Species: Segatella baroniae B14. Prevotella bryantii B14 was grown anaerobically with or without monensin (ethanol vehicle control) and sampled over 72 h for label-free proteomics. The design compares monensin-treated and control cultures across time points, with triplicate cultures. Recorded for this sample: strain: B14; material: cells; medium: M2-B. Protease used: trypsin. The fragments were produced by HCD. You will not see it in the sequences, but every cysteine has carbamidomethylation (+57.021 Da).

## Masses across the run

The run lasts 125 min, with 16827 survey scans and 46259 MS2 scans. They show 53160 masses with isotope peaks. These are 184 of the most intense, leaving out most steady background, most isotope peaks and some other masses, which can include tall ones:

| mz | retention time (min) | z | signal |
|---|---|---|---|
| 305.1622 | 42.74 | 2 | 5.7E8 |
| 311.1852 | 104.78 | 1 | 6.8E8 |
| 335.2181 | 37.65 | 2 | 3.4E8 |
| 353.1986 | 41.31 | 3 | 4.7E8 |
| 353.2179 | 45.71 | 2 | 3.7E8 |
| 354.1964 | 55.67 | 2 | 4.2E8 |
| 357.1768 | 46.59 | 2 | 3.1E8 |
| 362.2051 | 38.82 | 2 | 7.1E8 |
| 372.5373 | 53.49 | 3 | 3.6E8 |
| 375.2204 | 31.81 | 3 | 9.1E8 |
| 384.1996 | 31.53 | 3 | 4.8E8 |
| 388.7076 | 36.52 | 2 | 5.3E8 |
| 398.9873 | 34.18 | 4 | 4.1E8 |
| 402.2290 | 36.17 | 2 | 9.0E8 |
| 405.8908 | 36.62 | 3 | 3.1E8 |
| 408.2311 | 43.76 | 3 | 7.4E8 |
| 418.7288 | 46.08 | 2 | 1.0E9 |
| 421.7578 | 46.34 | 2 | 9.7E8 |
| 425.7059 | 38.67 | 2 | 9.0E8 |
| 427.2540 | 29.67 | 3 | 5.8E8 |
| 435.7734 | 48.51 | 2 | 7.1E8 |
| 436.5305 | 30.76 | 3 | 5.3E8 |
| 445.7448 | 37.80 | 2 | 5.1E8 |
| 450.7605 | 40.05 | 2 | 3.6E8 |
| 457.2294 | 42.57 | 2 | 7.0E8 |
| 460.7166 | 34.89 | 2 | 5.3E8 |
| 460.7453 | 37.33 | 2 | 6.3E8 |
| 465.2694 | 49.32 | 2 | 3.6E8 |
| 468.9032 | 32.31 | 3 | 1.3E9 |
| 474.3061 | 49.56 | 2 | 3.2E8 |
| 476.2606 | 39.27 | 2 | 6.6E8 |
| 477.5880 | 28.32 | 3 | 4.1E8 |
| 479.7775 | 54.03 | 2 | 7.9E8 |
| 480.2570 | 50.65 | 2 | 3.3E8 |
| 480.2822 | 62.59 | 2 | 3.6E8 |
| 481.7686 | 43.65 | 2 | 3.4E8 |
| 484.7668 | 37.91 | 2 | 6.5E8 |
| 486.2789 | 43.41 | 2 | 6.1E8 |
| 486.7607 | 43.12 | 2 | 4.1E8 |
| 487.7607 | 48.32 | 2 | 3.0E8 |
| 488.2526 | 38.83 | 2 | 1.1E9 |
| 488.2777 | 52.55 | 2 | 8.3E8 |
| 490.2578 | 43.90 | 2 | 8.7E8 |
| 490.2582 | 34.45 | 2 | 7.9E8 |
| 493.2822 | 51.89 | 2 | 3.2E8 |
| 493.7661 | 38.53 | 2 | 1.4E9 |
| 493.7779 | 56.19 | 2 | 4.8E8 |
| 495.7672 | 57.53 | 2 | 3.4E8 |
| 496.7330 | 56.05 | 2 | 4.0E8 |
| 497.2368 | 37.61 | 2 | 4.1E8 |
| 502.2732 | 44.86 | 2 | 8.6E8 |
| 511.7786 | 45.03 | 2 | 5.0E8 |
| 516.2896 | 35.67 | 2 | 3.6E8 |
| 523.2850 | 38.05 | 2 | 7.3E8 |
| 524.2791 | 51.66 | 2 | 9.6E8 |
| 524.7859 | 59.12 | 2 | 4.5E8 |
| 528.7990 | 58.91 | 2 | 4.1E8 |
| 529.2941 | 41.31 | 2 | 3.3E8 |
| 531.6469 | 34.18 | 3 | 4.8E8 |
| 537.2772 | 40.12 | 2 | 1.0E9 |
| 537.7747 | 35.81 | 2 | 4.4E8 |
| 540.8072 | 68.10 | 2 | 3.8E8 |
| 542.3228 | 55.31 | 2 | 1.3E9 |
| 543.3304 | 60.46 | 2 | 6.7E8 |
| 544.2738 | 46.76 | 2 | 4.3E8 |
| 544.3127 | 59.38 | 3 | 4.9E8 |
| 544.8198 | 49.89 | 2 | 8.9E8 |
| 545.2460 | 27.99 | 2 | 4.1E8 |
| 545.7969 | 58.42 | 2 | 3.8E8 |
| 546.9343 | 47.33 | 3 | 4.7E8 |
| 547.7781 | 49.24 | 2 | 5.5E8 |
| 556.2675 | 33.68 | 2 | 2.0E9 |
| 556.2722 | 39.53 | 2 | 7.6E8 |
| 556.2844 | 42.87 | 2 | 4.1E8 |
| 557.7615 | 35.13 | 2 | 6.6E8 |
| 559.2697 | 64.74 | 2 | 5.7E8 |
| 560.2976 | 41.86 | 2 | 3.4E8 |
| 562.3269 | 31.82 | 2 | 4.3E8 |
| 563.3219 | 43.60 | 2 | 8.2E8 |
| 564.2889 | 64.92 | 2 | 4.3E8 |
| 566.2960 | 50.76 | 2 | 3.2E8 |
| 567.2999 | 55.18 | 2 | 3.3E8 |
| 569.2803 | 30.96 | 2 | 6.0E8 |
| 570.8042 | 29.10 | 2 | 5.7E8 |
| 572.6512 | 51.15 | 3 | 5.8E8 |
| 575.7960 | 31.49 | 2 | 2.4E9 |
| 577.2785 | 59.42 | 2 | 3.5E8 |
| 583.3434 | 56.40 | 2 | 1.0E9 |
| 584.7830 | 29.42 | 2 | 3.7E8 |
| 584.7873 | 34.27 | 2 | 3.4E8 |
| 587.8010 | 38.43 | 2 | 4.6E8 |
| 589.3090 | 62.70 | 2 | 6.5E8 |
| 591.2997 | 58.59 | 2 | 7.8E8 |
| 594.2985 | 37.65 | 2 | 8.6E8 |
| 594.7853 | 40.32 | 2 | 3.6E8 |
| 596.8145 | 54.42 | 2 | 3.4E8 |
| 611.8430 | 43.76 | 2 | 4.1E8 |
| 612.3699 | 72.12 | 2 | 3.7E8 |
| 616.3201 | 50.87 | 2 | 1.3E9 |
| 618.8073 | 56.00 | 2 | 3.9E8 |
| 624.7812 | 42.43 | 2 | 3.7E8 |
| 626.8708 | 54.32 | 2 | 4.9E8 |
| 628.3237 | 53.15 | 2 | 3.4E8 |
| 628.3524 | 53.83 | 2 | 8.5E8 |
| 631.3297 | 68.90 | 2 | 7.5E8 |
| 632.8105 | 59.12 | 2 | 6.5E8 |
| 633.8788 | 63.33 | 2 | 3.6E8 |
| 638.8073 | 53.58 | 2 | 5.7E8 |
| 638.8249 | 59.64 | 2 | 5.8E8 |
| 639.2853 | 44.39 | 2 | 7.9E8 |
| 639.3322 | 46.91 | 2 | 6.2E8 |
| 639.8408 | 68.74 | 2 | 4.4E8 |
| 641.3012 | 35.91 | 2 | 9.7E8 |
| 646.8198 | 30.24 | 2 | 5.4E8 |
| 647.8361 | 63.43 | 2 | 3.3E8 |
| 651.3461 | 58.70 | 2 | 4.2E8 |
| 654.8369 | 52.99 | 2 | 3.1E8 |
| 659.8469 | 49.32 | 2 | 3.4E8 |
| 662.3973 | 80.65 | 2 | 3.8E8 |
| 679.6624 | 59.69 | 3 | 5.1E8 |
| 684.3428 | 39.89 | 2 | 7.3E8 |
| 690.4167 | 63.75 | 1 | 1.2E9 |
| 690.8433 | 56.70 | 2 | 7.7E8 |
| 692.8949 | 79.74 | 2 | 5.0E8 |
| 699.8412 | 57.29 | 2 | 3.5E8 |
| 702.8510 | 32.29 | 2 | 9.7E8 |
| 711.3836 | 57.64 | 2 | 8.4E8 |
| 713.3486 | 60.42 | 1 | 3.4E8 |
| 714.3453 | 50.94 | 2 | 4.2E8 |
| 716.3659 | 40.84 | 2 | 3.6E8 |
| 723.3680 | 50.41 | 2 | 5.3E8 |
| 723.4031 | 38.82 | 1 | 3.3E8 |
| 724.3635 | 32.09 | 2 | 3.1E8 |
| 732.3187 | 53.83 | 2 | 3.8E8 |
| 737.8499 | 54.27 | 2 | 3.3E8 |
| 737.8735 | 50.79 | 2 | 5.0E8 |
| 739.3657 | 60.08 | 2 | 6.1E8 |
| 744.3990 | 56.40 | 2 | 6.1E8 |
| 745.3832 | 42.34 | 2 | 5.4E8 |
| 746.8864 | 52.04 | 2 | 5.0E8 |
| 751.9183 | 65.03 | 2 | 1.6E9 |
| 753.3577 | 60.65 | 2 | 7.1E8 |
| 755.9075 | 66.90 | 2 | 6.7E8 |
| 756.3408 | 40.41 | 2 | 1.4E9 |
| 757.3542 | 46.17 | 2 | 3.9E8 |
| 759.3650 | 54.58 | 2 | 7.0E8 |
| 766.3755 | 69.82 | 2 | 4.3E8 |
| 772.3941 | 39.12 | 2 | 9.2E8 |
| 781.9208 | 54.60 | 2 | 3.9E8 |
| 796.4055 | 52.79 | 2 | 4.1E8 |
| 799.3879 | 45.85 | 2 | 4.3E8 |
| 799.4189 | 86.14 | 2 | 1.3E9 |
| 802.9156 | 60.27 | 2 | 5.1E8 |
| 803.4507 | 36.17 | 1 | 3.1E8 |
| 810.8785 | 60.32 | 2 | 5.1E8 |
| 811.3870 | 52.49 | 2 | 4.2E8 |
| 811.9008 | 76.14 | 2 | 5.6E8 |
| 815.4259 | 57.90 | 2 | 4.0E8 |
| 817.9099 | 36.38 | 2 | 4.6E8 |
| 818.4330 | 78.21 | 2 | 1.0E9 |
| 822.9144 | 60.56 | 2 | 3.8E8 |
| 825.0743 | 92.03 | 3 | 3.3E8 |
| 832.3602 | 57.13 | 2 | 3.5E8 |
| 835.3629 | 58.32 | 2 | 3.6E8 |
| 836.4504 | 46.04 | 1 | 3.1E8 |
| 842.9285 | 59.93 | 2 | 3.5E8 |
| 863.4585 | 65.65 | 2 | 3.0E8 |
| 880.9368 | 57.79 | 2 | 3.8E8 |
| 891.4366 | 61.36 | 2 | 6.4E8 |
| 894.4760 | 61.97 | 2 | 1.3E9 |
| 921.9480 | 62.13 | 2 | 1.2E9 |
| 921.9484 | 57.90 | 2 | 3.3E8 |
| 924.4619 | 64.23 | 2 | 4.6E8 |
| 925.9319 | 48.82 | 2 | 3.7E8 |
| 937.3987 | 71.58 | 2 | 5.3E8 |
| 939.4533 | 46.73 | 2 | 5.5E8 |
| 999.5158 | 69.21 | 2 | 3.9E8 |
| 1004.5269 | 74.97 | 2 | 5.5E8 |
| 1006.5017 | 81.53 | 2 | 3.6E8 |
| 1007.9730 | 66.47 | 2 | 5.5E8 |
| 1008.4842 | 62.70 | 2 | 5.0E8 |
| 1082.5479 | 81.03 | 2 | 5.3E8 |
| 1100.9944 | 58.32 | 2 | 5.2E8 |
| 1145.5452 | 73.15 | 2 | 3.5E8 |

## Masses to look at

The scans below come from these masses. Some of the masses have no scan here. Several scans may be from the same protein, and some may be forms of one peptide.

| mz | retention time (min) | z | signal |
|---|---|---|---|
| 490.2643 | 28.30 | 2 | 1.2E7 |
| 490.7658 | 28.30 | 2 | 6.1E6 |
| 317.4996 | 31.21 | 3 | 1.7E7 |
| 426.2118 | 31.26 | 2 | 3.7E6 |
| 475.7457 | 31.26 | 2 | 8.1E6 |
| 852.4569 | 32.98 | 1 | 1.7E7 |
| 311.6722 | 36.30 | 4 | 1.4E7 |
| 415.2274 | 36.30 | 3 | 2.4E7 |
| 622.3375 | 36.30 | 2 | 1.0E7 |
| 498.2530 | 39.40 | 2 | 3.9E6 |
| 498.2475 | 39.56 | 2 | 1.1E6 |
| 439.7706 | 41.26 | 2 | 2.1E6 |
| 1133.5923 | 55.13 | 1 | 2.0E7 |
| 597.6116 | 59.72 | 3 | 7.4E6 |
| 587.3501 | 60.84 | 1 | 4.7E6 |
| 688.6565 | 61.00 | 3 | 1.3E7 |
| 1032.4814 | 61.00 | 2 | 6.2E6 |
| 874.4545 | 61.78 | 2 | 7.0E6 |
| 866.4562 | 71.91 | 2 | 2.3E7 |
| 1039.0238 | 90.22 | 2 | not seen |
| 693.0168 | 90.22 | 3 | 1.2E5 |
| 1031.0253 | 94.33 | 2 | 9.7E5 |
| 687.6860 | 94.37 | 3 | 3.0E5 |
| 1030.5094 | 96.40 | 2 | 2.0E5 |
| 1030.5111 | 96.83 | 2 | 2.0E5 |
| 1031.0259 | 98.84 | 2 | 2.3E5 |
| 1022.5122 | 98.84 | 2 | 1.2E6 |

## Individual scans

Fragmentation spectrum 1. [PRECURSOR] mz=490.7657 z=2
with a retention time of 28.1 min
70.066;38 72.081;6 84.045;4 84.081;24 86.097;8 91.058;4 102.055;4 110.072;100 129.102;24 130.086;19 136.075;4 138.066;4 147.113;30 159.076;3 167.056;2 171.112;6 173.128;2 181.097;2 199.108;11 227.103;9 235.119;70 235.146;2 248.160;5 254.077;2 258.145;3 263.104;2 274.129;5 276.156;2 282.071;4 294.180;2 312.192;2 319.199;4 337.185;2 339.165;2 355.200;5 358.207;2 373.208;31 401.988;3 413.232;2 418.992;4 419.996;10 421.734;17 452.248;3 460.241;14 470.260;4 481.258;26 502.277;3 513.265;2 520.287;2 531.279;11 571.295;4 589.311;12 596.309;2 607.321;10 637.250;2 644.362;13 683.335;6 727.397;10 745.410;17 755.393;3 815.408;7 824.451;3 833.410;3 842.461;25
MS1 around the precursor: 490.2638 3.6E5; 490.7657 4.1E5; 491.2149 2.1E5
Potential peptides:
1) HPTIASPEK at M+1 (firm, 99%)
From: Carboxy-processing protease (PBR_0012, D8DXI2, Segatella baroniae)
Peak assignments:
70.066 → P immonium
84.045 → E-H2O immonium
84.081 → K-NH3 immonium
86.097 → L/I immonium
102.055 → E immonium
110.072 → H immonium
129.102 → y1-H2O
130.086 → y1-NH3
147.113 → y1
159.076 → AS internal
171.112 → PT-CO internal
181.097 → PT-H2O internal
199.108 → PT internal
227.103 → PE internal
235.119 → b2
258.145 → y2-H2O
276.156 → y2
294.180 → PTI-H2O internal
312.192 → PTI internal
355.200 → y3-H2O
373.208 → y3
421.734 → y8^2
460.241 → y4
470.260 → PTIAS internal
481.258 → parent-H2O^2
502.277 → b5-H2O
513.265 → y5-H2O
520.287 → b5
531.279 → y5
589.311 → b6-H2O
607.321 → b6
644.362 → y6
727.397 → y7-H2O
745.410 → y7
815.408 → b8-H2O
824.451 → y8-H2O
833.410 → b8
842.461 → y8

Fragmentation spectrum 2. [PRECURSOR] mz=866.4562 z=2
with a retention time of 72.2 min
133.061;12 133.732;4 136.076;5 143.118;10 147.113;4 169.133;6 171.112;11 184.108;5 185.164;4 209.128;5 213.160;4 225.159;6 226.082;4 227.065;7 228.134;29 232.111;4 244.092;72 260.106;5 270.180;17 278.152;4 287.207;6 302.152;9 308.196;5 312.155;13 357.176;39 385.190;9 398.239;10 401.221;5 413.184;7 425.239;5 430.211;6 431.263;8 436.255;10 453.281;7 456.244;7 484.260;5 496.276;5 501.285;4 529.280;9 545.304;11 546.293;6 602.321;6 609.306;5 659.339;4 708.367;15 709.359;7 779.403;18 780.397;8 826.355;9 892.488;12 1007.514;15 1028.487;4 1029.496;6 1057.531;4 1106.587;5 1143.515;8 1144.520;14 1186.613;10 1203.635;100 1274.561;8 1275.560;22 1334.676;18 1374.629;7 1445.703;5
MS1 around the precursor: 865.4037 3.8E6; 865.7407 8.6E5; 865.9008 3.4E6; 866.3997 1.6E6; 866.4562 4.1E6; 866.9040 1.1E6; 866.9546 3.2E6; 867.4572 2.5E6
Potential peptides:
1) GLVQMPVDIAYNGNLK (firm, 99%)
From: Carboxy-processing protease (PBR_0012, D8DXI2, Segatella baroniae)
Peak assignments:
136.076 → Y immonium
143.118 → a2
147.113 → y1
171.112 → b2
185.164 → LV-CO internal
213.160 → LV internal
228.134 → VQ internal
232.111 → QM-CO internal
260.106 → QM internal
270.180 → b3
312.155 → PVD internal
398.239 → b4
425.239 → PVDI internal
431.263 → y4
496.276 → PVDIA internal
501.285 → a5
529.280 → b5
545.304 → y5
602.321 → y11^2
609.306 → b6-NH3
659.339 → PVDIAY internal
708.367 → y6
779.403 → y7
892.488 → y8
1007.514 → y9
1106.587 → y10
1186.613 → y11-NH3
1203.635 → y11
1334.676 → y12
1445.703 → y13-NH3

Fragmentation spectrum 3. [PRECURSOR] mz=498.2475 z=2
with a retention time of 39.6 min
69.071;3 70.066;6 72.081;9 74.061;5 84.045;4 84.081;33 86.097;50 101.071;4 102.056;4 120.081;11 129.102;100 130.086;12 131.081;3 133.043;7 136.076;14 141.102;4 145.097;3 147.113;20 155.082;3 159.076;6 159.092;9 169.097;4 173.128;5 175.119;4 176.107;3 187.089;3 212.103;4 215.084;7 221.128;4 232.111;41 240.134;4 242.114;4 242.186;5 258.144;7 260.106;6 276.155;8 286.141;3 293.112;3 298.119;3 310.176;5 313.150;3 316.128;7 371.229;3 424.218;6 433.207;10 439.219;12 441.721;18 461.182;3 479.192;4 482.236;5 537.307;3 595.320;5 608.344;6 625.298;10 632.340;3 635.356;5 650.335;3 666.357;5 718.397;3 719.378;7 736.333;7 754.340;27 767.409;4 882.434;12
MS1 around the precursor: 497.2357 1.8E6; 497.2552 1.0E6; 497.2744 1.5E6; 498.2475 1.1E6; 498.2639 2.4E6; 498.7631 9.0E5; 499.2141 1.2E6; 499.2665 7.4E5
Potential peptides:
1) CVQALNYK (good, 90%)
From: Carboxy-processing protease (PBR_0012, D8DXI2, Segatella baroniae)
Peak assignments:
72.081 → V immonium
84.045 → Q-NH3 immonium
84.081 → K-NH3 immonium
86.097 → L/I immonium
101.071 → Q immonium
129.102 → y1-H2O
130.086 → y1-NH3
133.043 → a1
136.076 → Y immonium
147.113 → y1
232.111 → a2
260.106 → b2
310.176 → y2
424.218 → y3
537.307 → y4
608.344 → y5
719.378 → y6-NH3
Further peaks fit a co-eluting peptide: IKEWYEK [z=2] - b2 242.186, y2 276.155, b3 371.229, y3 439.219, y4 625.298, y5 754.340, y6 882.434

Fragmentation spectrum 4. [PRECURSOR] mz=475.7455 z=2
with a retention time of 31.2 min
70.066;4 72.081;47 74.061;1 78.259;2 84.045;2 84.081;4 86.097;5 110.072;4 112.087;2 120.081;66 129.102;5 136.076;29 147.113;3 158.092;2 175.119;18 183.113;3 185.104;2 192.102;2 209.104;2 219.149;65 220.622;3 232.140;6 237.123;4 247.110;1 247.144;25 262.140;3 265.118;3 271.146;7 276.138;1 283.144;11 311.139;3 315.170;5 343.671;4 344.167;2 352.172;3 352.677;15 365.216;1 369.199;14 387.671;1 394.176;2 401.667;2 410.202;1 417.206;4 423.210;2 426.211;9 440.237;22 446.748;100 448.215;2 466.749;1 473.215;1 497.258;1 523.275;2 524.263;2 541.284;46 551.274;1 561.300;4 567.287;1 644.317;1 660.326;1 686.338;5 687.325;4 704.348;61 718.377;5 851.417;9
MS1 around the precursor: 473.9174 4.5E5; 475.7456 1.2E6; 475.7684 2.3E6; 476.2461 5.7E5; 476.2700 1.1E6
Potential peptides:
1) VFYTAHGR (firm, 99%)
From: Carboxy-processing protease (PBR_0012, D8DXI2, Segatella baroniae)
Peak assignments:
72.081 → V immonium
74.061 → T immonium
110.072 → H immonium
112.087 → R-NH3 immonium
120.081 → F immonium
136.076 → Y immonium
158.092 → y1-NH3
175.119 → y1
209.104 → AH internal
219.149 → a2
220.622 → y4^2
232.140 → y2
237.123 → YT-CO internal
247.110 → YT-H2O internal
247.144 → b2
262.140 → y5-H2O^2
265.118 → YT internal
271.146 → y5^2
283.144 → FY-CO internal
311.139 → FY internal
343.671 → y6-H2O^2
344.167 → y6-NH3^2
352.172 → y3-NH3
352.677 → y6^2
369.199 → y3
417.206 → y7-H2O^2
423.210 → y4-NH3
426.211 → y7^2
440.237 → y4
473.215 → YTAH internal
523.275 → y5-H2O
524.263 → y5-NH3
541.284 → y5
686.338 → y6-H2O
687.325 → y6-NH3
704.348 → y6
851.417 → y7

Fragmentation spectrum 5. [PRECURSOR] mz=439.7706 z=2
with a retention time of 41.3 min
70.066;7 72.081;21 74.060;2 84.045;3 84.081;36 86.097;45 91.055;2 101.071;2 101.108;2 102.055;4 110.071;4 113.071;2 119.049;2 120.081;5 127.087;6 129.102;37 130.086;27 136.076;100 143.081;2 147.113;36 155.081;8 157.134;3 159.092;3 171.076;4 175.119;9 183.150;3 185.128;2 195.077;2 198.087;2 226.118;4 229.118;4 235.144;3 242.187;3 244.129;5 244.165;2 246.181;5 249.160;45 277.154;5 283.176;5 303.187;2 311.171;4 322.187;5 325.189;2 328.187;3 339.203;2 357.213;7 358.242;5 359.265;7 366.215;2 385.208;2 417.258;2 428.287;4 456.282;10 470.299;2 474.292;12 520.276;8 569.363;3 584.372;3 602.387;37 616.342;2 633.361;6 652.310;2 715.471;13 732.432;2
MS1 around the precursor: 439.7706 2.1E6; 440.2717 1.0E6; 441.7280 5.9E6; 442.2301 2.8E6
Potential peptides:
1) YLKDLVK (firm, 99%)
From: Carboxy-processing protease (PBR_0012, D8DXI2, Segatella baroniae)
Peak assignments:
72.081 → V immonium
84.081 → K-NH3 immonium
86.097 → L/I immonium
101.108 → K immonium
129.102 → y1-H2O
130.086 → y1-NH3
136.076 → Y immonium
147.113 → y1
229.118 → DL internal
242.187 → LK internal
244.129 → KD internal
246.181 → y2
249.160 → a2
277.154 → b2
328.187 → DLV internal
357.213 → LKD internal
358.242 → y6^2
359.265 → y3
456.282 → y4-H2O
470.299 → LKDL internal
474.292 → y4
520.276 → b4
584.372 → y5-H2O
602.387 → y5
633.361 → b5
715.471 → y6
732.432 → b6

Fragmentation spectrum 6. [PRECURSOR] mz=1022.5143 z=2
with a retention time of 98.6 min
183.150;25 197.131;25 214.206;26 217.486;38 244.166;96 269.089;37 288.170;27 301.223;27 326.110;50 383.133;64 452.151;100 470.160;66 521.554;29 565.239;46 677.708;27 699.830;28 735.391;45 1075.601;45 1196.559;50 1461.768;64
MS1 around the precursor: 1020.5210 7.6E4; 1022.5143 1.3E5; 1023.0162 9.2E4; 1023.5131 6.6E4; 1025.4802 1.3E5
Potential peptides:
1) N[Ammonia-loss]NGGGSLSEAVNIINMFVPK (speculative, 20%)
2) NN[Ammonia-loss]GGGSLSEAVNIINMFVPK (speculative, 20%)
From: Carboxy-processing protease (PBR_0012, D8DXI2, Segatella baroniae), if the peptide is right
Peak assignments, assuming the first:
197.131 → VP internal
244.166 → y2
269.089 → b3
326.110 → b4
383.133 → b5
452.151 → b6-H2O
470.160 → b6
565.239 → b7-H2O
735.391 → y6
1075.601 → y9
1196.559 → b13
1461.768 → y13

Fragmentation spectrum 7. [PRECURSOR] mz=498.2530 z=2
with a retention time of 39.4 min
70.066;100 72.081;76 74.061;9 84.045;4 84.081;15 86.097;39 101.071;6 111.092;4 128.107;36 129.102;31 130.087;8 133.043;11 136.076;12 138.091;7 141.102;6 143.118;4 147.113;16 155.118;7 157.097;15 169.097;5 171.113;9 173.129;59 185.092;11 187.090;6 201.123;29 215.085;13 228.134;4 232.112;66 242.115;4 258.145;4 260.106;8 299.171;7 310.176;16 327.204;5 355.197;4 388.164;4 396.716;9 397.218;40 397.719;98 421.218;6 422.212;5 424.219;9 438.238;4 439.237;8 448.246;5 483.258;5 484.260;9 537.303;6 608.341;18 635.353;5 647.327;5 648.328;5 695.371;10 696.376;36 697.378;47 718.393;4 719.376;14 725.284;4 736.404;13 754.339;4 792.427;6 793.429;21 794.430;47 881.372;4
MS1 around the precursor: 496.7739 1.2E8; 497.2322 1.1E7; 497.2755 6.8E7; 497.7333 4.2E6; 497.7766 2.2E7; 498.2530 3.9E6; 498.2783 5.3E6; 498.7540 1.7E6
The same precursor as scan 3 and at about the same time. Recurring here: that scan's b2, y1, y2, y3, y4 and y5.
Potential peptides:
1) CVQALNYK (firm, 99%)
From: Carboxy-processing protease (PBR_0012, D8DXI2, Segatella baroniae)
Peak assignments:
72.081 → V immonium
84.045 → Q-NH3 immonium
84.081 → K-NH3 immonium
86.097 → L/I immonium
101.071 → Q immonium
129.102 → y1-H2O
130.087 → y1-NH3
133.043 → a1
136.076 → Y immonium
147.113 → y1
232.112 → a2
260.106 → b2
299.171 → VQA internal
310.176 → y2
388.164 → b3
424.219 → y3
537.303 → y4
608.341 → y5
719.376 → y6-NH3
736.404 → y6

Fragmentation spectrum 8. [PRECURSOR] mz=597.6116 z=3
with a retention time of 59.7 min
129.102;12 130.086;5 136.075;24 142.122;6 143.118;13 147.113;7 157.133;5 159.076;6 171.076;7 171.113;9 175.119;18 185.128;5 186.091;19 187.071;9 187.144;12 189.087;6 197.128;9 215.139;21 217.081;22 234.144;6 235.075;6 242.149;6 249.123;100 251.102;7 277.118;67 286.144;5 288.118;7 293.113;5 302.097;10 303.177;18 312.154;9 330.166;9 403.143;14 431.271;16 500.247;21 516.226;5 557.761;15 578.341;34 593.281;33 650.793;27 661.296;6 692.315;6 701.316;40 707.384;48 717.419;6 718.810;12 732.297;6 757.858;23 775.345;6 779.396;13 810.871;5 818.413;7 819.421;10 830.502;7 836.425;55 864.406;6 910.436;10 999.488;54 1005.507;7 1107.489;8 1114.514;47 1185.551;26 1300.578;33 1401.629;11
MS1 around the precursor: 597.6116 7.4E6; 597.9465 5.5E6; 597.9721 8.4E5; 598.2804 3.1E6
Potential peptides:
1) FELTDADYEEFKQR (firm, 99%)
From: Carboxy-processing protease (PBR_0012, D8DXI2, Segatella baroniae)
Peak assignments:
136.075 → Y immonium
159.076 → DA-CO internal
175.119 → y1
187.071 → DA internal
187.144 → LT-CO internal
189.087 → TD-CO internal
197.128 → LT-H2O internal
215.139 → LT internal
217.081 → TD internal
249.123 → a2
277.118 → b2
288.118 → TDA internal
293.113 → YE internal
302.097 → DAD internal
303.177 → y2
312.154 → LTD-H2O internal
330.166 → LTD internal
403.143 → TDAD internal
431.271 → y3
500.247 → y7^2
557.761 → y8^2
578.341 → y4
593.281 → y9^2
650.793 → y10^2
692.315 → y11-H2O^2
701.316 → y11^2
707.384 → y5
757.858 → y12^2
818.413 → y6-H2O
836.425 → y6
999.488 → y7
1114.514 → y8
1185.551 → y9
1300.578 → y10
1401.629 → y11

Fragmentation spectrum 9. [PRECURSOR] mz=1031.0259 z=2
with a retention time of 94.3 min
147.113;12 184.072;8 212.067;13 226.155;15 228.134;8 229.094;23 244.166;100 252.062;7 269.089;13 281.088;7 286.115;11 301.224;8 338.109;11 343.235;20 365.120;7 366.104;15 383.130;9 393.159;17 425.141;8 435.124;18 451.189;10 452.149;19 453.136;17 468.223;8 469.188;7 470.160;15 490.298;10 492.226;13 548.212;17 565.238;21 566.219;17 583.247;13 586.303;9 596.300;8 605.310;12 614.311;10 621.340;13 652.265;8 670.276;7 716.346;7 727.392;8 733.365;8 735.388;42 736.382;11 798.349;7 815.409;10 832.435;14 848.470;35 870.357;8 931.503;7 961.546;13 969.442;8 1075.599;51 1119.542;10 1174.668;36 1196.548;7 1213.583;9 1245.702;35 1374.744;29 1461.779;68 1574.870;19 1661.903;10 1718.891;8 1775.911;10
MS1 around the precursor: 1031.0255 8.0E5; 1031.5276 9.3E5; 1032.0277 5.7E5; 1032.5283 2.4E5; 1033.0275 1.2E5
Potential peptides:
1) NNGGGSLSEAVNIINMFVPK (firm, 99%)
From: Carboxy-processing protease (PBR_0012, D8DXI2, Segatella baroniae)
Peak assignments:
147.113 → y1
212.067 → b2-NH3
226.155 → y2-H2O
228.134 → NI internal
229.094 → b2
244.166 → y2
269.089 → b3-NH3
286.115 → b3
343.235 → y3
383.130 → b5-NH3
393.159 → NMF internal
470.160 → b6-NH3
490.298 → y4
492.226 → NMFV internal
583.247 → b7-NH3
621.340 → y5
670.276 → b8-NH3
735.388 → y6
848.470 → y7
870.357 → b10-NH3
961.546 → y8
1075.599 → y9
1174.668 → y10
1196.548 → b13-NH3
1213.583 → b13
1245.702 → y11
1374.744 → y12
1461.779 → y13
1574.870 → y14
1661.903 → y15

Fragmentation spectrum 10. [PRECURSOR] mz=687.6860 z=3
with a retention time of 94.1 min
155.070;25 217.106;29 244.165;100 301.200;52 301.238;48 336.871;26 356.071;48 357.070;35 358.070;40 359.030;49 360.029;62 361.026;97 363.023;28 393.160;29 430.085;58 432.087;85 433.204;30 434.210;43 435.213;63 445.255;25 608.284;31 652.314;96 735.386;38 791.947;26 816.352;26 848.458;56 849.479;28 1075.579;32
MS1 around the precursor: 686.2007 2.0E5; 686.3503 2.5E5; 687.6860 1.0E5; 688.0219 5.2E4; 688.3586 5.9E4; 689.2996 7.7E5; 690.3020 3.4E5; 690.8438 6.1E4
The same neutral mass as scan 9, in a different charge state and at about the same time. Recurring here: that scan's y2, y6, y7 and y9.
Potential peptides:
1) NNGGGSLSEAVNIINMFVPK (good, 90%)
From: Carboxy-processing protease (PBR_0012, D8DXI2, Segatella baroniae)
Peak assignments:
244.165 → y2
735.386 → y6
816.352 → b9
848.458 → y7
1075.579 → y9

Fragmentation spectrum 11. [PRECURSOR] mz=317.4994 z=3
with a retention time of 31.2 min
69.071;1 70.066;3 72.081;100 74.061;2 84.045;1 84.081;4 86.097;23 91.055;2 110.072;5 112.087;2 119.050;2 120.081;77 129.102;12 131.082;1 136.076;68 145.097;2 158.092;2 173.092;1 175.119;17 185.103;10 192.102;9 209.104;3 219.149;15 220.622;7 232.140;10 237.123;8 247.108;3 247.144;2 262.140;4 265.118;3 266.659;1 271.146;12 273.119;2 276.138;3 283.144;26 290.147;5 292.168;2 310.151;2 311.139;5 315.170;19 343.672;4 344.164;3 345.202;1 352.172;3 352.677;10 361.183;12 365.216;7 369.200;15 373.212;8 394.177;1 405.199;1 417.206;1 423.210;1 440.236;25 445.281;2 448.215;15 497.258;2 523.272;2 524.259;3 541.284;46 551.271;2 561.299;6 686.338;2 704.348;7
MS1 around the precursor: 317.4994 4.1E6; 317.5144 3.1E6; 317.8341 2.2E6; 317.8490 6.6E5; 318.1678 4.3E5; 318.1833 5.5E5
The same neutral mass as scan 4, at another charge and at about the same time. The peaks in common include that scan's y2, y3, y4, y4^2, y5, y5^2, y6 and y6^2.
Potential peptides:
1) VFYTAHGR (firm, 99%)
From: Carboxy-processing protease (PBR_0012, D8DXI2, Segatella baroniae)
Peak assignments:
72.081 → V immonium
74.061 → T immonium
110.072 → H immonium
112.087 → R-NH3 immonium
120.081 → F immonium
136.076 → Y immonium
145.097 → TA-CO internal
158.092 → y1-NH3
173.092 → TA internal
175.119 → y1
185.103 → y3^2
209.104 → AH internal
219.149 → a2
220.622 → y4^2
232.140 → y2
237.123 → YT-CO internal
247.108 → YT-H2O internal
247.144 → b2
262.140 → y5-H2O^2
265.118 → YT internal
271.146 → y5^2
283.144 → FY-CO internal
310.151 → TAH internal
311.139 → FY internal
343.672 → y6-H2O^2
344.164 → y6-NH3^2
352.172 → y3-NH3
352.677 → y6^2
369.200 → y3
417.206 → y7-H2O^2
423.210 → y4-NH3
440.236 → y4
523.272 → y5-H2O
524.259 → y5-NH3
541.284 → y5
686.338 → y6-H2O
704.348 → y6

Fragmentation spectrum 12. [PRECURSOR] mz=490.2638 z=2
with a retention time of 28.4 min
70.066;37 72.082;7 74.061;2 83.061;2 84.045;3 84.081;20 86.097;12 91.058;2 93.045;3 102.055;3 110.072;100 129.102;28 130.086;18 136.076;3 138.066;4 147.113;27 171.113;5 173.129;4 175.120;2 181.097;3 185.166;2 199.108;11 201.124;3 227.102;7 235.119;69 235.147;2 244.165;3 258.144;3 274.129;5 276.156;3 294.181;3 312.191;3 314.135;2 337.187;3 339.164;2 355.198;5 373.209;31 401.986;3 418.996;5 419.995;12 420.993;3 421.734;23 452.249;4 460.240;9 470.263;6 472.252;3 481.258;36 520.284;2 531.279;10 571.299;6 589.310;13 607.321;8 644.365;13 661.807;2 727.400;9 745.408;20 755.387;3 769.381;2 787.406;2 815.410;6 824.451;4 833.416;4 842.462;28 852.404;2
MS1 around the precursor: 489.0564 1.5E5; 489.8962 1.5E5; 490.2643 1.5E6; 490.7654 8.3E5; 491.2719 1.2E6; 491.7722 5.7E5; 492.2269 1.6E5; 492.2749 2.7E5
Potential peptides:
1) HPTIASPEK (firm, 99%)
From: Carboxy-processing protease (PBR_0012, D8DXI2, Segatella baroniae)
Peak assignments:
70.066 → P immonium
74.061 → T immonium
84.045 → E-H2O immonium
84.081 → K-NH3 immonium
86.097 → L/I immonium
102.055 → E immonium
110.072 → H immonium
129.102 → y1-H2O
130.086 → y1-NH3
147.113 → y1
171.113 → PT-CO internal
181.097 → PT-H2O internal
199.108 → PT internal
227.102 → PE internal
235.119 → b2
258.144 → y2-H2O
276.156 → y2
294.181 → PTI-H2O internal
312.191 → PTI internal
314.135 → SPE internal
355.198 → y3-H2O
373.209 → y3
421.734 → y8^2
460.240 → y4
470.263 → PTIAS internal
481.258 → parent-H2O^2
520.284 → b5
531.279 → y5
589.310 → b6-H2O
607.321 → b6
644.365 → y6
727.400 → y7-H2O
745.408 → y7
815.410 → b8-H2O
824.451 → y8-H2O
833.416 → b8
842.462 → y8

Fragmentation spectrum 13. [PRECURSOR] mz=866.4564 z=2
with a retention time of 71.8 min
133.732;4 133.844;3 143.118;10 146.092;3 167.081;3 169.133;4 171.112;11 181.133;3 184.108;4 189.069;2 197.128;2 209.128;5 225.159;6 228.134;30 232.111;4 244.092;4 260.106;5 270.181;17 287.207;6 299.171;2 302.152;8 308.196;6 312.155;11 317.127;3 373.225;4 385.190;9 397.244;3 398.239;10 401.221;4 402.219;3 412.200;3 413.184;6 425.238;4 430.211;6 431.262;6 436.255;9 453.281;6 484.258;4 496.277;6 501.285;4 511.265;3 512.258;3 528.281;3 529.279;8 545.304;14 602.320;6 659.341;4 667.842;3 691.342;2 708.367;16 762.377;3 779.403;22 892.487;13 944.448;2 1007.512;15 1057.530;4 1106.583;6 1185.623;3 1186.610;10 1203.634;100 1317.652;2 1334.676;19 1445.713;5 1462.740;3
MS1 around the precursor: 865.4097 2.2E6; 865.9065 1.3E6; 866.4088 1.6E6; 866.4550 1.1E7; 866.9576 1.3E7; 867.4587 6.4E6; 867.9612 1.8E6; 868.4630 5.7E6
The same precursor as scan 2 and at about the same time. Recurring here: that scan's y6, y7, y8, y9, y10, y11, y11^2 and y12.
Potential peptides:
1) GLVQMPVDIAYNGNLK (firm, 99%)
From: Carboxy-processing protease (PBR_0012, D8DXI2, Segatella baroniae)
Peak assignments:
143.118 → a2
169.133 → PV-CO internal
171.112 → b2
197.128 → PV internal
228.134 → VQ internal
232.111 → QM-CO internal
260.106 → QM internal
270.181 → b3
312.155 → PVD internal
398.239 → b4
425.238 → PVDI internal
431.262 → y4
496.277 → PVDIA internal
501.285 → a5
511.265 → b5-H2O
512.258 → b5-NH3
528.281 → y5-NH3
529.279 → b5
545.304 → y5
602.320 → y11^2
659.341 → PVDIAY internal
667.842 → y12^2
691.342 → y6-NH3
708.367 → y6
762.377 → y7-NH3
779.403 → y7
892.487 → y8
1007.512 → y9
1106.583 → y10
1185.623 → y11-H2O
1186.610 → y11-NH3
1203.634 → y11
1317.652 → y12-NH3
1334.676 → y12
1445.713 → y13-NH3
1462.740 → y13

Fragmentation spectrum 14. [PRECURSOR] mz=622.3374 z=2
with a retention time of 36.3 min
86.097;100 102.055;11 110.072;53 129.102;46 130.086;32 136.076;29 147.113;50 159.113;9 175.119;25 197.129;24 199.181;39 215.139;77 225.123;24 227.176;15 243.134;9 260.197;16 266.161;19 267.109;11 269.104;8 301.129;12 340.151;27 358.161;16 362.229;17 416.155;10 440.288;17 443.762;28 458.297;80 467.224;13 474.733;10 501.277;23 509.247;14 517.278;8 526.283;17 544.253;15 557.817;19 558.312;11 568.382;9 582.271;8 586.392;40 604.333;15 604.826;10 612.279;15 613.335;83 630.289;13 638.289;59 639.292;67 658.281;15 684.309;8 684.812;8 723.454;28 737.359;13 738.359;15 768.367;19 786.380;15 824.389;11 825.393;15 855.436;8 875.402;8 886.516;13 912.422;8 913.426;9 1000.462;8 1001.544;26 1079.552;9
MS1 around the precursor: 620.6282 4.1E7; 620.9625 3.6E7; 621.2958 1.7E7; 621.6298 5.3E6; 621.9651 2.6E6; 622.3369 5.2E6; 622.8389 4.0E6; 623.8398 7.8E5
Potential peptides:
1) ELDYHKPTIK (firm, 99%)
From: Carboxy-processing protease (PBR_0012, D8DXI2, Segatella baroniae)
Peak assignments:
86.097 → L/I immonium
102.055 → a1
110.072 → H immonium
129.102 → y1-H2O
130.086 → y1-NH3
136.076 → Y immonium
147.113 → y1
215.139 → a2
225.123 → b2-H2O
243.134 → b2
260.197 → y2
266.161 → HK internal
301.129 → YH internal
340.151 → b3-H2O
358.161 → b3
362.229 → y6^2
416.155 → DYH internal
440.288 → y4-H2O
443.762 → y7^2
458.297 → y4
501.277 → y8^2
544.253 → DYHK internal
557.817 → y9^2
568.382 → y5-H2O
586.392 → y5
613.335 → parent-H2O^2
630.289 → a5
658.281 → b5
723.454 → y6
768.367 → b6-H2O
786.380 → b6
886.516 → y7
1001.544 → y8
1079.552 → b9-H2O

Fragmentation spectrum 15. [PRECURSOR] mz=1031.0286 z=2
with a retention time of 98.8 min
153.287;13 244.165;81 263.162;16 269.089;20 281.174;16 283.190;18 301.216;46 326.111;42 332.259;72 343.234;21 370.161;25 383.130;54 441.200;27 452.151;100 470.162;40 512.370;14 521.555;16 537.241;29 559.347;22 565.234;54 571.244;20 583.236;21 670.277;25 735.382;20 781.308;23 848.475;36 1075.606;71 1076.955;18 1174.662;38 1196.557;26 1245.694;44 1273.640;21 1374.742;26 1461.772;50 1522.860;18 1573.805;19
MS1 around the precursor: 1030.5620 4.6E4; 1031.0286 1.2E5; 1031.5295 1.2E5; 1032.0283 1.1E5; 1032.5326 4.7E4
Same precursor as scan 9, but 5 min later. The peaks in common include scan 9's y3, y6, y7, y9, y10, y11, y12 and y13.
Potential peptides:
1) NNGGGSLSEAVNIINMFVPK (good, 90%)
From: Carboxy-processing protease (PBR_0012, D8DXI2, Segatella baroniae)
Peak assignments:
244.165 → y2
269.089 → b3-NH3
326.111 → b4-NH3
343.234 → y3
383.130 → b5-NH3
470.162 → b6-NH3
583.236 → b7-NH3
670.277 → b8-NH3
735.382 → y6
848.475 → y7
1075.606 → y9
1174.662 → y10
1196.557 → b13-NH3
1245.694 → y11
1374.742 → y12
1461.772 → y13

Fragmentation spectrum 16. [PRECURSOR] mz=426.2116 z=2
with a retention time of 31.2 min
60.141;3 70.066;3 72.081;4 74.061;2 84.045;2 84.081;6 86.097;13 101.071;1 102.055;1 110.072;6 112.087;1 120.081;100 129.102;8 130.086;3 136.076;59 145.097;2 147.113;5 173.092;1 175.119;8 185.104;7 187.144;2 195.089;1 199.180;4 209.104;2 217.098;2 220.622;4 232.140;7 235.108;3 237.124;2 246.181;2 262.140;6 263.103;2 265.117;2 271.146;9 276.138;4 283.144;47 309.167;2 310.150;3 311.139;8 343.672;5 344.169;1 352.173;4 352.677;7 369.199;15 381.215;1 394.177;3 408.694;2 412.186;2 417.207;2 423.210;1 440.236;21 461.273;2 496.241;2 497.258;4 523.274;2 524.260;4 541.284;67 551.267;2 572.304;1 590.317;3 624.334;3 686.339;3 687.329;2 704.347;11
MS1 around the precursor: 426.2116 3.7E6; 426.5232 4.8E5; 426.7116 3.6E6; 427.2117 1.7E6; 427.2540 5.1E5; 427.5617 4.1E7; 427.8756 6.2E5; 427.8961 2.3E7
Compared with scan 11, this peptide measures about 99.07 Da lighter. Shared peaks include scan 11's y2, y3, y4, y4^2, y5, y5^2, y6 and y6^2.
Potential peptides:
1) FYTAHGR (firm, 99%)
From: Carboxy-processing protease (PBR_0012, D8DXI2, Segatella baroniae)
Peak assignments:
74.061 → T immonium
110.072 → H immonium
112.087 → R-NH3 immonium
120.081 → F immonium
136.076 → Y immonium
145.097 → TA-CO internal
173.092 → TA internal
175.119 → y1
195.089 → HG internal
209.104 → AH internal
220.622 → y4^2
232.140 → y2
237.124 → YT-CO internal
262.140 → y5-H2O^2
265.117 → YT internal
271.146 → y5^2
283.144 → a2
310.150 → TAH internal
311.139 → b2
343.672 → y6-H2O^2
352.173 → y3-NH3
352.677 → y6^2
369.199 → y3
394.177 → b3-H2O
412.186 → b3
417.207 → parent-H2O^2
423.210 → y4-NH3
440.236 → y4
523.274 → y5-H2O
524.260 → y5-NH3
541.284 → y5
686.339 → y6-H2O
704.347 → y6

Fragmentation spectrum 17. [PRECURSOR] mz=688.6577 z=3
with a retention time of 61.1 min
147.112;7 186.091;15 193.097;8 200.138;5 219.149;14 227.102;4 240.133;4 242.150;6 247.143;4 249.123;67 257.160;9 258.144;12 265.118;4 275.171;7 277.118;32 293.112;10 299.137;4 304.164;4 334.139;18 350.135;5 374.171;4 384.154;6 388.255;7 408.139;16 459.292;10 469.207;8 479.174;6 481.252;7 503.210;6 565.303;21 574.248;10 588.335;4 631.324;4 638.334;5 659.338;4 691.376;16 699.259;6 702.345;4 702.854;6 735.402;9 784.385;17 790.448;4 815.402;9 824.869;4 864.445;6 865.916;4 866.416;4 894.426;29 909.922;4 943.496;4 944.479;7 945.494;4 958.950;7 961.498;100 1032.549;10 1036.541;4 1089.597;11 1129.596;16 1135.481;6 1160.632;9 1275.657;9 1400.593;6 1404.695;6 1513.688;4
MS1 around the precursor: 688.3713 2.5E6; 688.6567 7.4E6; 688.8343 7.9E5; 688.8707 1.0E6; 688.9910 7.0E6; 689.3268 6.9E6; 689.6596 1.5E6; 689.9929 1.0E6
Potential peptides:
1) FEGYYEDAKPEFEALQK (firm, 99%)
From: Carboxy-processing protease (PBR_0012, D8DXI2, Segatella baroniae)
Peak assignments:
147.112 → y1
200.138 → AK internal
227.102 → PE internal
242.150 → LQ internal
249.123 → a2
257.160 → y2-H2O
258.144 → y2-NH3
265.118 → YE-CO internal
275.171 → y2
277.118 → b2
293.112 → YE internal
334.139 → b3
350.135 → EGY internal
374.171 → PEF internal
384.154 → GYY internal
388.255 → y3
408.139 → YED internal
459.292 → y4
479.174 → YEDA internal
481.252 → y8^2
503.210 → PEFE internal
574.248 → PEFEA internal
588.335 → y5
638.334 → y11^2
702.854 → y12^2
735.402 → y6
784.385 → y13^2
864.445 → y7
865.916 → y14^2
866.416 → y14^2 iso1
894.426 → y15^2
944.479 → y8-NH3
958.950 → y16^2
961.498 → y8
1089.597 → y9
1160.632 → y10
1275.657 → y11
1404.695 → y12
Further peaks fit a co-eluting peptide: VFPAGNVGGPSFVK [z=2] - b2 247.143, y7 691.376, y8 790.448, y11 1032.549, y12 1129.596

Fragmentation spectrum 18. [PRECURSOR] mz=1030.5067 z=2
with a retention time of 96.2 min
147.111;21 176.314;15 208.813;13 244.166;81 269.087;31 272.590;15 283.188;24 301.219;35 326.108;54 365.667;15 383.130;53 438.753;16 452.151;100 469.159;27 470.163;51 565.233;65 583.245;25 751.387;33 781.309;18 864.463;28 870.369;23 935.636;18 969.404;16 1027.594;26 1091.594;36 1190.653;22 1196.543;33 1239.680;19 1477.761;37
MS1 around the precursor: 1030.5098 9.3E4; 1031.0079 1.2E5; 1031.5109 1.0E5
Potential peptides:
1) N[Ammonia-loss]NGGGSLSEAVNIINM[Oxidation]FVPK (speculative, 35%)
2) NN[Ammonia-loss]GGGSLSEAVNIINM[Oxidation]FVPK (speculative, 35%)
From: Carboxy-processing protease (PBR_0012, D8DXI2, Segatella baroniae), if the peptide is right
Peak assignments, assuming the first:
147.111 → y1
244.166 → y2
269.087 → b3
326.108 → b4
383.130 → b5
452.151 → b6-H2O
470.163 → b6
565.233 → b7-H2O
583.245 → b7
751.387 → y6
781.309 → b9-H2O
864.463 → y7
870.369 → b10
1027.594 → y9-CH4SO
1091.594 → y9
1190.653 → y10
1196.543 → b13
1477.761 → y13

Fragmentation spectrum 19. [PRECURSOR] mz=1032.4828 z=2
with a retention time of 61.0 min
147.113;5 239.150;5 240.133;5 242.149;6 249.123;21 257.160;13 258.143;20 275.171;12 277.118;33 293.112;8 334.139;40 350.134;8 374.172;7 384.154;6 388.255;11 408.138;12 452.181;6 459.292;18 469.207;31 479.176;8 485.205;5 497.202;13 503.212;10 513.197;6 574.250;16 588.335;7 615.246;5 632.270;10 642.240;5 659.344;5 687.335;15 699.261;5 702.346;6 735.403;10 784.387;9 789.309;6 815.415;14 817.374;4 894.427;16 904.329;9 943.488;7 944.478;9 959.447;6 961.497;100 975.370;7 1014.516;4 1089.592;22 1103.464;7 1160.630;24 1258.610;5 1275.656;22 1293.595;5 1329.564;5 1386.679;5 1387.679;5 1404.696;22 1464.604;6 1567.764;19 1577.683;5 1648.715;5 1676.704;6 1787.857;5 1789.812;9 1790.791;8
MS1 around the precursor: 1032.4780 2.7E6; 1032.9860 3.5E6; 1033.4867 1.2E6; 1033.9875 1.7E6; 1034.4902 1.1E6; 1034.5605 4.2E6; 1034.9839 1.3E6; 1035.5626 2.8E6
The same neutral mass as scan 17, in a different charge state and at about the same time. Shared peaks include that scan's y6, y8, y9, y10, y11, y12, y13^2 and y15^2.
Potential peptides:
1) FEGYYEDAKPEFEALQK (firm, 99%)
From: Carboxy-processing protease (PBR_0012, D8DXI2, Segatella baroniae)
Peak assignments:
147.113 → y1
242.149 → LQ internal
249.123 → a2
257.160 → y2-H2O
258.143 → y2-NH3
275.171 → y2
277.118 → b2
293.112 → YE internal
334.139 → b3
350.134 → EGY internal
374.172 → PEF internal
384.154 → GYY internal
388.255 → y3
408.138 → YED internal
459.292 → y4
469.207 → a4
479.176 → YEDA internal
497.202 → b4
503.212 → PEFE internal
513.197 → EGYY internal
574.250 → PEFEA internal
588.335 → y5
687.335 → PEFEAL internal
735.403 → y6
784.387 → y13^2
789.309 → b6
894.427 → y15^2
904.329 → b7
943.488 → y8-H2O
944.478 → y8-NH3
961.497 → y8
975.370 → b8
1089.592 → y9
1103.464 → b9
1160.630 → y10
1275.656 → y11
1329.564 → b11
1386.679 → y12-H2O
1387.679 → y12-NH3
1404.696 → y12
1567.764 → y13
1648.715 → a14
1676.704 → b14
1787.857 → y15

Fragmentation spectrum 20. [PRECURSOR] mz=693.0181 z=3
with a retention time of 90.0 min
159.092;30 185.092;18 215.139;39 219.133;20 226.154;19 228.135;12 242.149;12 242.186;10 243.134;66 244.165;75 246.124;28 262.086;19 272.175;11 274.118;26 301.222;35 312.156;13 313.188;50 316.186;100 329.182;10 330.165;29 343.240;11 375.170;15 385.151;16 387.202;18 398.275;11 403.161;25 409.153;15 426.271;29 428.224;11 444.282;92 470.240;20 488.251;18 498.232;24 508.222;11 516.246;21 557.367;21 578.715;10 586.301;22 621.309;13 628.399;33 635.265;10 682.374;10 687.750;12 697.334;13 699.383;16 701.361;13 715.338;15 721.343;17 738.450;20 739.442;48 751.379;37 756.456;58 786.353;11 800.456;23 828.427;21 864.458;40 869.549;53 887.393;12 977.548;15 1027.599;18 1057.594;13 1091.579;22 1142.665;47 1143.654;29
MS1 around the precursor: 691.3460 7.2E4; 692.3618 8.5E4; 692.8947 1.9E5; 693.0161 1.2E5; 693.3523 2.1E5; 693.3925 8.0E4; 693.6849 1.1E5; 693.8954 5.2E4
Against scan 15, the neutral mass is about 15.99 Da heavier. Shared peaks include that scan's y2 and y3. Shifted by that mass: that scan's y6 to 751.379, y7 to 864.458, y9 to 1091.579.
Potential peptides:
1) NNGGGSLSEAVNIINM[Oxidation]FVPK (good, 90%)
From: Carboxy-processing protease (PBR_0012, D8DXI2, Segatella baroniae)
Peak assignments:
226.154 → y2-H2O
244.165 → y2
343.240 → y3
751.379 → y6
864.458 → y7
887.393 → b10
977.548 → y8
1027.599 → y9-CH4SO
1091.579 → y9
Further peaks fit a co-eluting peptide: IESWLQAIKPSL [z=2] - y2 219.133, b2 243.134, y3 316.186, b3 330.165, y4 444.282, b4 516.246, y5 557.367, y6 628.399, y7 756.456, b7 828.427, y8 869.549

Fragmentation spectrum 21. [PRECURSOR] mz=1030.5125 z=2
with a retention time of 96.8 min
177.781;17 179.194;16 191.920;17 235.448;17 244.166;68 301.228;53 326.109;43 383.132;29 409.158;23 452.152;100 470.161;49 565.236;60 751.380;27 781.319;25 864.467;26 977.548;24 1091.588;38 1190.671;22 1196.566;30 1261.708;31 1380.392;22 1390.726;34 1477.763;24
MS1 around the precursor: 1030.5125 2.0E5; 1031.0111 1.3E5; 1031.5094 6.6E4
Potential peptides:
1) N[Ammonia-loss]NGGGSLSEAVNIINM[Oxidation]FVPK (speculative, 35%)
2) NN[Ammonia-loss]GGGSLSEAVNIINM[Oxidation]FVPK (speculative, 35%)
From: Carboxy-processing protease (PBR_0012, D8DXI2, Segatella baroniae), if the peptide is right
Peak assignments, assuming the first:
244.166 → y2
326.109 → b4
383.132 → b5
452.152 → b6-H2O
470.161 → b6
565.236 → b7-H2O
751.380 → y6
781.319 → b9-H2O
864.467 → y7
977.548 → y8
1091.588 → y9
1190.671 → y10
1196.566 → b13
1261.708 → y11
1390.726 → y12
1477.763 → y13

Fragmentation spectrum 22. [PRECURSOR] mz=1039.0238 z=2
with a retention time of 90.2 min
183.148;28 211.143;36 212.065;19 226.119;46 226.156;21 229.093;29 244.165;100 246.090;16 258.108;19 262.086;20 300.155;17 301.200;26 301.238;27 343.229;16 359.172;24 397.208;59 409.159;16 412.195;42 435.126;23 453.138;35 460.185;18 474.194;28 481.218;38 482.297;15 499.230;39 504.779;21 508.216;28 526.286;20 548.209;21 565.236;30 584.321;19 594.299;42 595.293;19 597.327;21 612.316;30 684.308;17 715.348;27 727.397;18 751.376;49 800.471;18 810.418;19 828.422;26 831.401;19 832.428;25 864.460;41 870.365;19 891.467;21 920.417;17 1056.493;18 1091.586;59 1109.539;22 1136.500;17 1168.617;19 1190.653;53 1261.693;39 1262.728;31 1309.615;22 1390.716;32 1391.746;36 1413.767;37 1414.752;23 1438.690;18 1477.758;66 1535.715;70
Same neutral mass as scan 20, in a different charge state and at about the same time. The peaks in common include that scan's y2, y6, y7 and y9.
Potential peptides:
1) NNGGGSLSEAVNIINM[Oxidation]FVPK (firm, 99%)
From: Carboxy-processing protease (PBR_0012, D8DXI2, Segatella baroniae)
Peak assignments:
212.065 → b2-NH3
226.156 → y2-H2O
229.093 → b2
244.165 → y2
300.155 → EAV internal
343.229 → y3
508.216 → NM[Oxidation]FV internal
751.376 → y6
864.460 → y7
870.365 → b10-NH3
1091.586 → y9
1190.653 → y10
1261.693 → y11
1309.615 → b14-NH3
1390.716 → y12
1413.767 → y13-CH4SO
1477.758 → y13

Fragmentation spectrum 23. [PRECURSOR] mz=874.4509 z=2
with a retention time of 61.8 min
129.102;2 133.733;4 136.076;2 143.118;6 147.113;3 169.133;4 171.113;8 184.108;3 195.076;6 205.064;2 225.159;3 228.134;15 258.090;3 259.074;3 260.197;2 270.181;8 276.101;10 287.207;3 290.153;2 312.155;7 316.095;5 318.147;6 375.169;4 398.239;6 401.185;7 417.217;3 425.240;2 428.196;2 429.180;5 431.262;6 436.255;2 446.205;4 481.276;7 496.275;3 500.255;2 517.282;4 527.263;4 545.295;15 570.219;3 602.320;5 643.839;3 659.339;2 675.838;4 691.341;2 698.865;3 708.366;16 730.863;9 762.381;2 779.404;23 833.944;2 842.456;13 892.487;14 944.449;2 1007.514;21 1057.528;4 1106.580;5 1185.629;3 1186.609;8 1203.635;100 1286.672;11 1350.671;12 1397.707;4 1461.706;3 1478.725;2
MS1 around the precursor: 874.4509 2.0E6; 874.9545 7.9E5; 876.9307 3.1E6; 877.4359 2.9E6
Compared with scan 13, the neutral mass is about 15.99 Da heavier. Shared peaks include scan 13's y4, y6, y7, y8, y9, y10, y11 and y11^2. Shifted by that mass, divided by the ion's charge: that scan's y12 to 1350.671, y12^2 to 675.838, y13 to 1478.725.
Potential peptides:
1) GLVQM[Oxidation]PVDIAYNGNLK (firm, 99%)
From: Carboxy-processing protease (PBR_0012, D8DXI2, Segatella baroniae)
Peak assignments:
129.102 → y1-H2O
136.076 → Y immonium
143.118 → a2
147.113 → y1
171.113 → b2
228.134 → VQ internal
260.197 → y2
270.181 → b3
276.101 → QM[Oxidation] internal
312.155 → PVD internal
375.169 → VQM[Oxidation] internal
398.239 → b4
425.240 → PVDI internal
431.262 → y4
481.276 → b5-CH4SO
496.275 → PVDIA internal
527.263 → b5-H2O
602.320 → y11^2
643.839 → y12-CH4SO^2
659.339 → PVDIAY internal
675.838 → y12^2
691.341 → y6-NH3
708.366 → y6
730.863 → y13-H2O^2
762.381 → y7-NH3
779.404 → y7
842.456 → parent-CH4SO^2
892.487 → y8
1007.514 → y9
1106.580 → y10
1185.629 → y11-H2O
1186.609 → y11-NH3
1203.635 → y11
1286.672 → y12-CH4SO
1350.671 → y12
1461.706 → y13-NH3
1478.725 → y13

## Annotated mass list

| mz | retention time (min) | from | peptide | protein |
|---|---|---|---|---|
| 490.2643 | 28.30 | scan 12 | HPTIASPEK | Carboxy-processing protease (D8DXI2) |
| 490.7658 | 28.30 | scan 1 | HPTIASPEK at M+1 | Carboxy-processing protease (D8DXI2) |
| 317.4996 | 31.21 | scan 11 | VFYTAHGR | Carboxy-processing protease (D8DXI2) |
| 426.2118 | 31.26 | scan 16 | FYTAHGR | Carboxy-processing protease (D8DXI2) |
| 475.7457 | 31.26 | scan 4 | VFYTAHGR | Carboxy-processing protease (D8DXI2) |
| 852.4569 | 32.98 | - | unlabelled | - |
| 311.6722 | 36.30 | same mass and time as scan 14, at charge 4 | ELDYHKPTIK | Carboxy-processing protease (D8DXI2) |
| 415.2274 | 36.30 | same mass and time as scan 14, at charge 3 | ELDYHKPTIK | Carboxy-processing protease (D8DXI2) |
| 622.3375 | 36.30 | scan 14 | ELDYHKPTIK | Carboxy-processing protease (D8DXI2) |
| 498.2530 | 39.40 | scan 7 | CVQALNYK | Carboxy-processing protease (D8DXI2) |
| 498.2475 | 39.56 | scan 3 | CVQALNYK | Carboxy-processing protease (D8DXI2) |
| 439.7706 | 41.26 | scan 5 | YLKDLVK | Carboxy-processing protease (D8DXI2) |
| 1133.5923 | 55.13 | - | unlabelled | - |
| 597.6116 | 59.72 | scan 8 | FELTDADYEEFKQR | Carboxy-processing protease (D8DXI2) |
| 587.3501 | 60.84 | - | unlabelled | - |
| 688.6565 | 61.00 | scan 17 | FEGYYEDAKPEFEALQK | Carboxy-processing protease (D8DXI2) |
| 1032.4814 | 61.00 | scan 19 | FEGYYEDAKPEFEALQK | Carboxy-processing protease (D8DXI2) |
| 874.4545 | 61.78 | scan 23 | GLVQM[Oxidation]PVDIAYNGNLK | Carboxy-processing protease (D8DXI2) |
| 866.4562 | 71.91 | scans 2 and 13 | GLVQMPVDIAYNGNLK | Carboxy-processing protease (D8DXI2) |
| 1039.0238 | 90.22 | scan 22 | NNGGGSLSEAVNIINM[Oxidation]FVPK | Carboxy-processing protease (D8DXI2) |
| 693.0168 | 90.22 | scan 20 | NNGGGSLSEAVNIINM[Oxidation]FVPK | Carboxy-processing protease (D8DXI2) |
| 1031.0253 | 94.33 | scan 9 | NNGGGSLSEAVNIINMFVPK | Carboxy-processing protease (D8DXI2) |
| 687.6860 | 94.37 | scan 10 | NNGGGSLSEAVNIINMFVPK | Carboxy-processing protease (D8DXI2) |
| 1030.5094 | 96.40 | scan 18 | N[Ammonia-loss]NGGGSLSEAVNIINM[Oxidation]FVPK (only a guess) | Carboxy-processing protease (D8DXI2), if the peptide is right |
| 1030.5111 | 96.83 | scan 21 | N[Ammonia-loss]NGGGSLSEAVNIINM[Oxidation]FVPK (only a guess) | Carboxy-processing protease (D8DXI2), if the peptide is right |
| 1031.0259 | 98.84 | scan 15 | NNGGGSLSEAVNIINMFVPK | Carboxy-processing protease (D8DXI2) |
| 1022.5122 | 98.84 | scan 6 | N[Ammonia-loss]NGGGSLSEAVNIINMFVPK (only a guess) | Carboxy-processing protease (D8DXI2), if the peptide is right |

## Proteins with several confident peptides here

- Scans 1, 2, 3, 4, 5, 7, 8, 9, 10, 11, 12, 13, 14, 15, 16, 17, 19, 20, 22 and 23: 10 peptides of Carboxy-processing protease (PBR_0012, D8DXI2, Segatella baroniae). These scans cover residues 231-250, 317-332, 345-352, 369-376, 423-445, 460-466, 470-486 and 495-504 of its 557 residues. Scans 6, 18 and 21 may belong here too.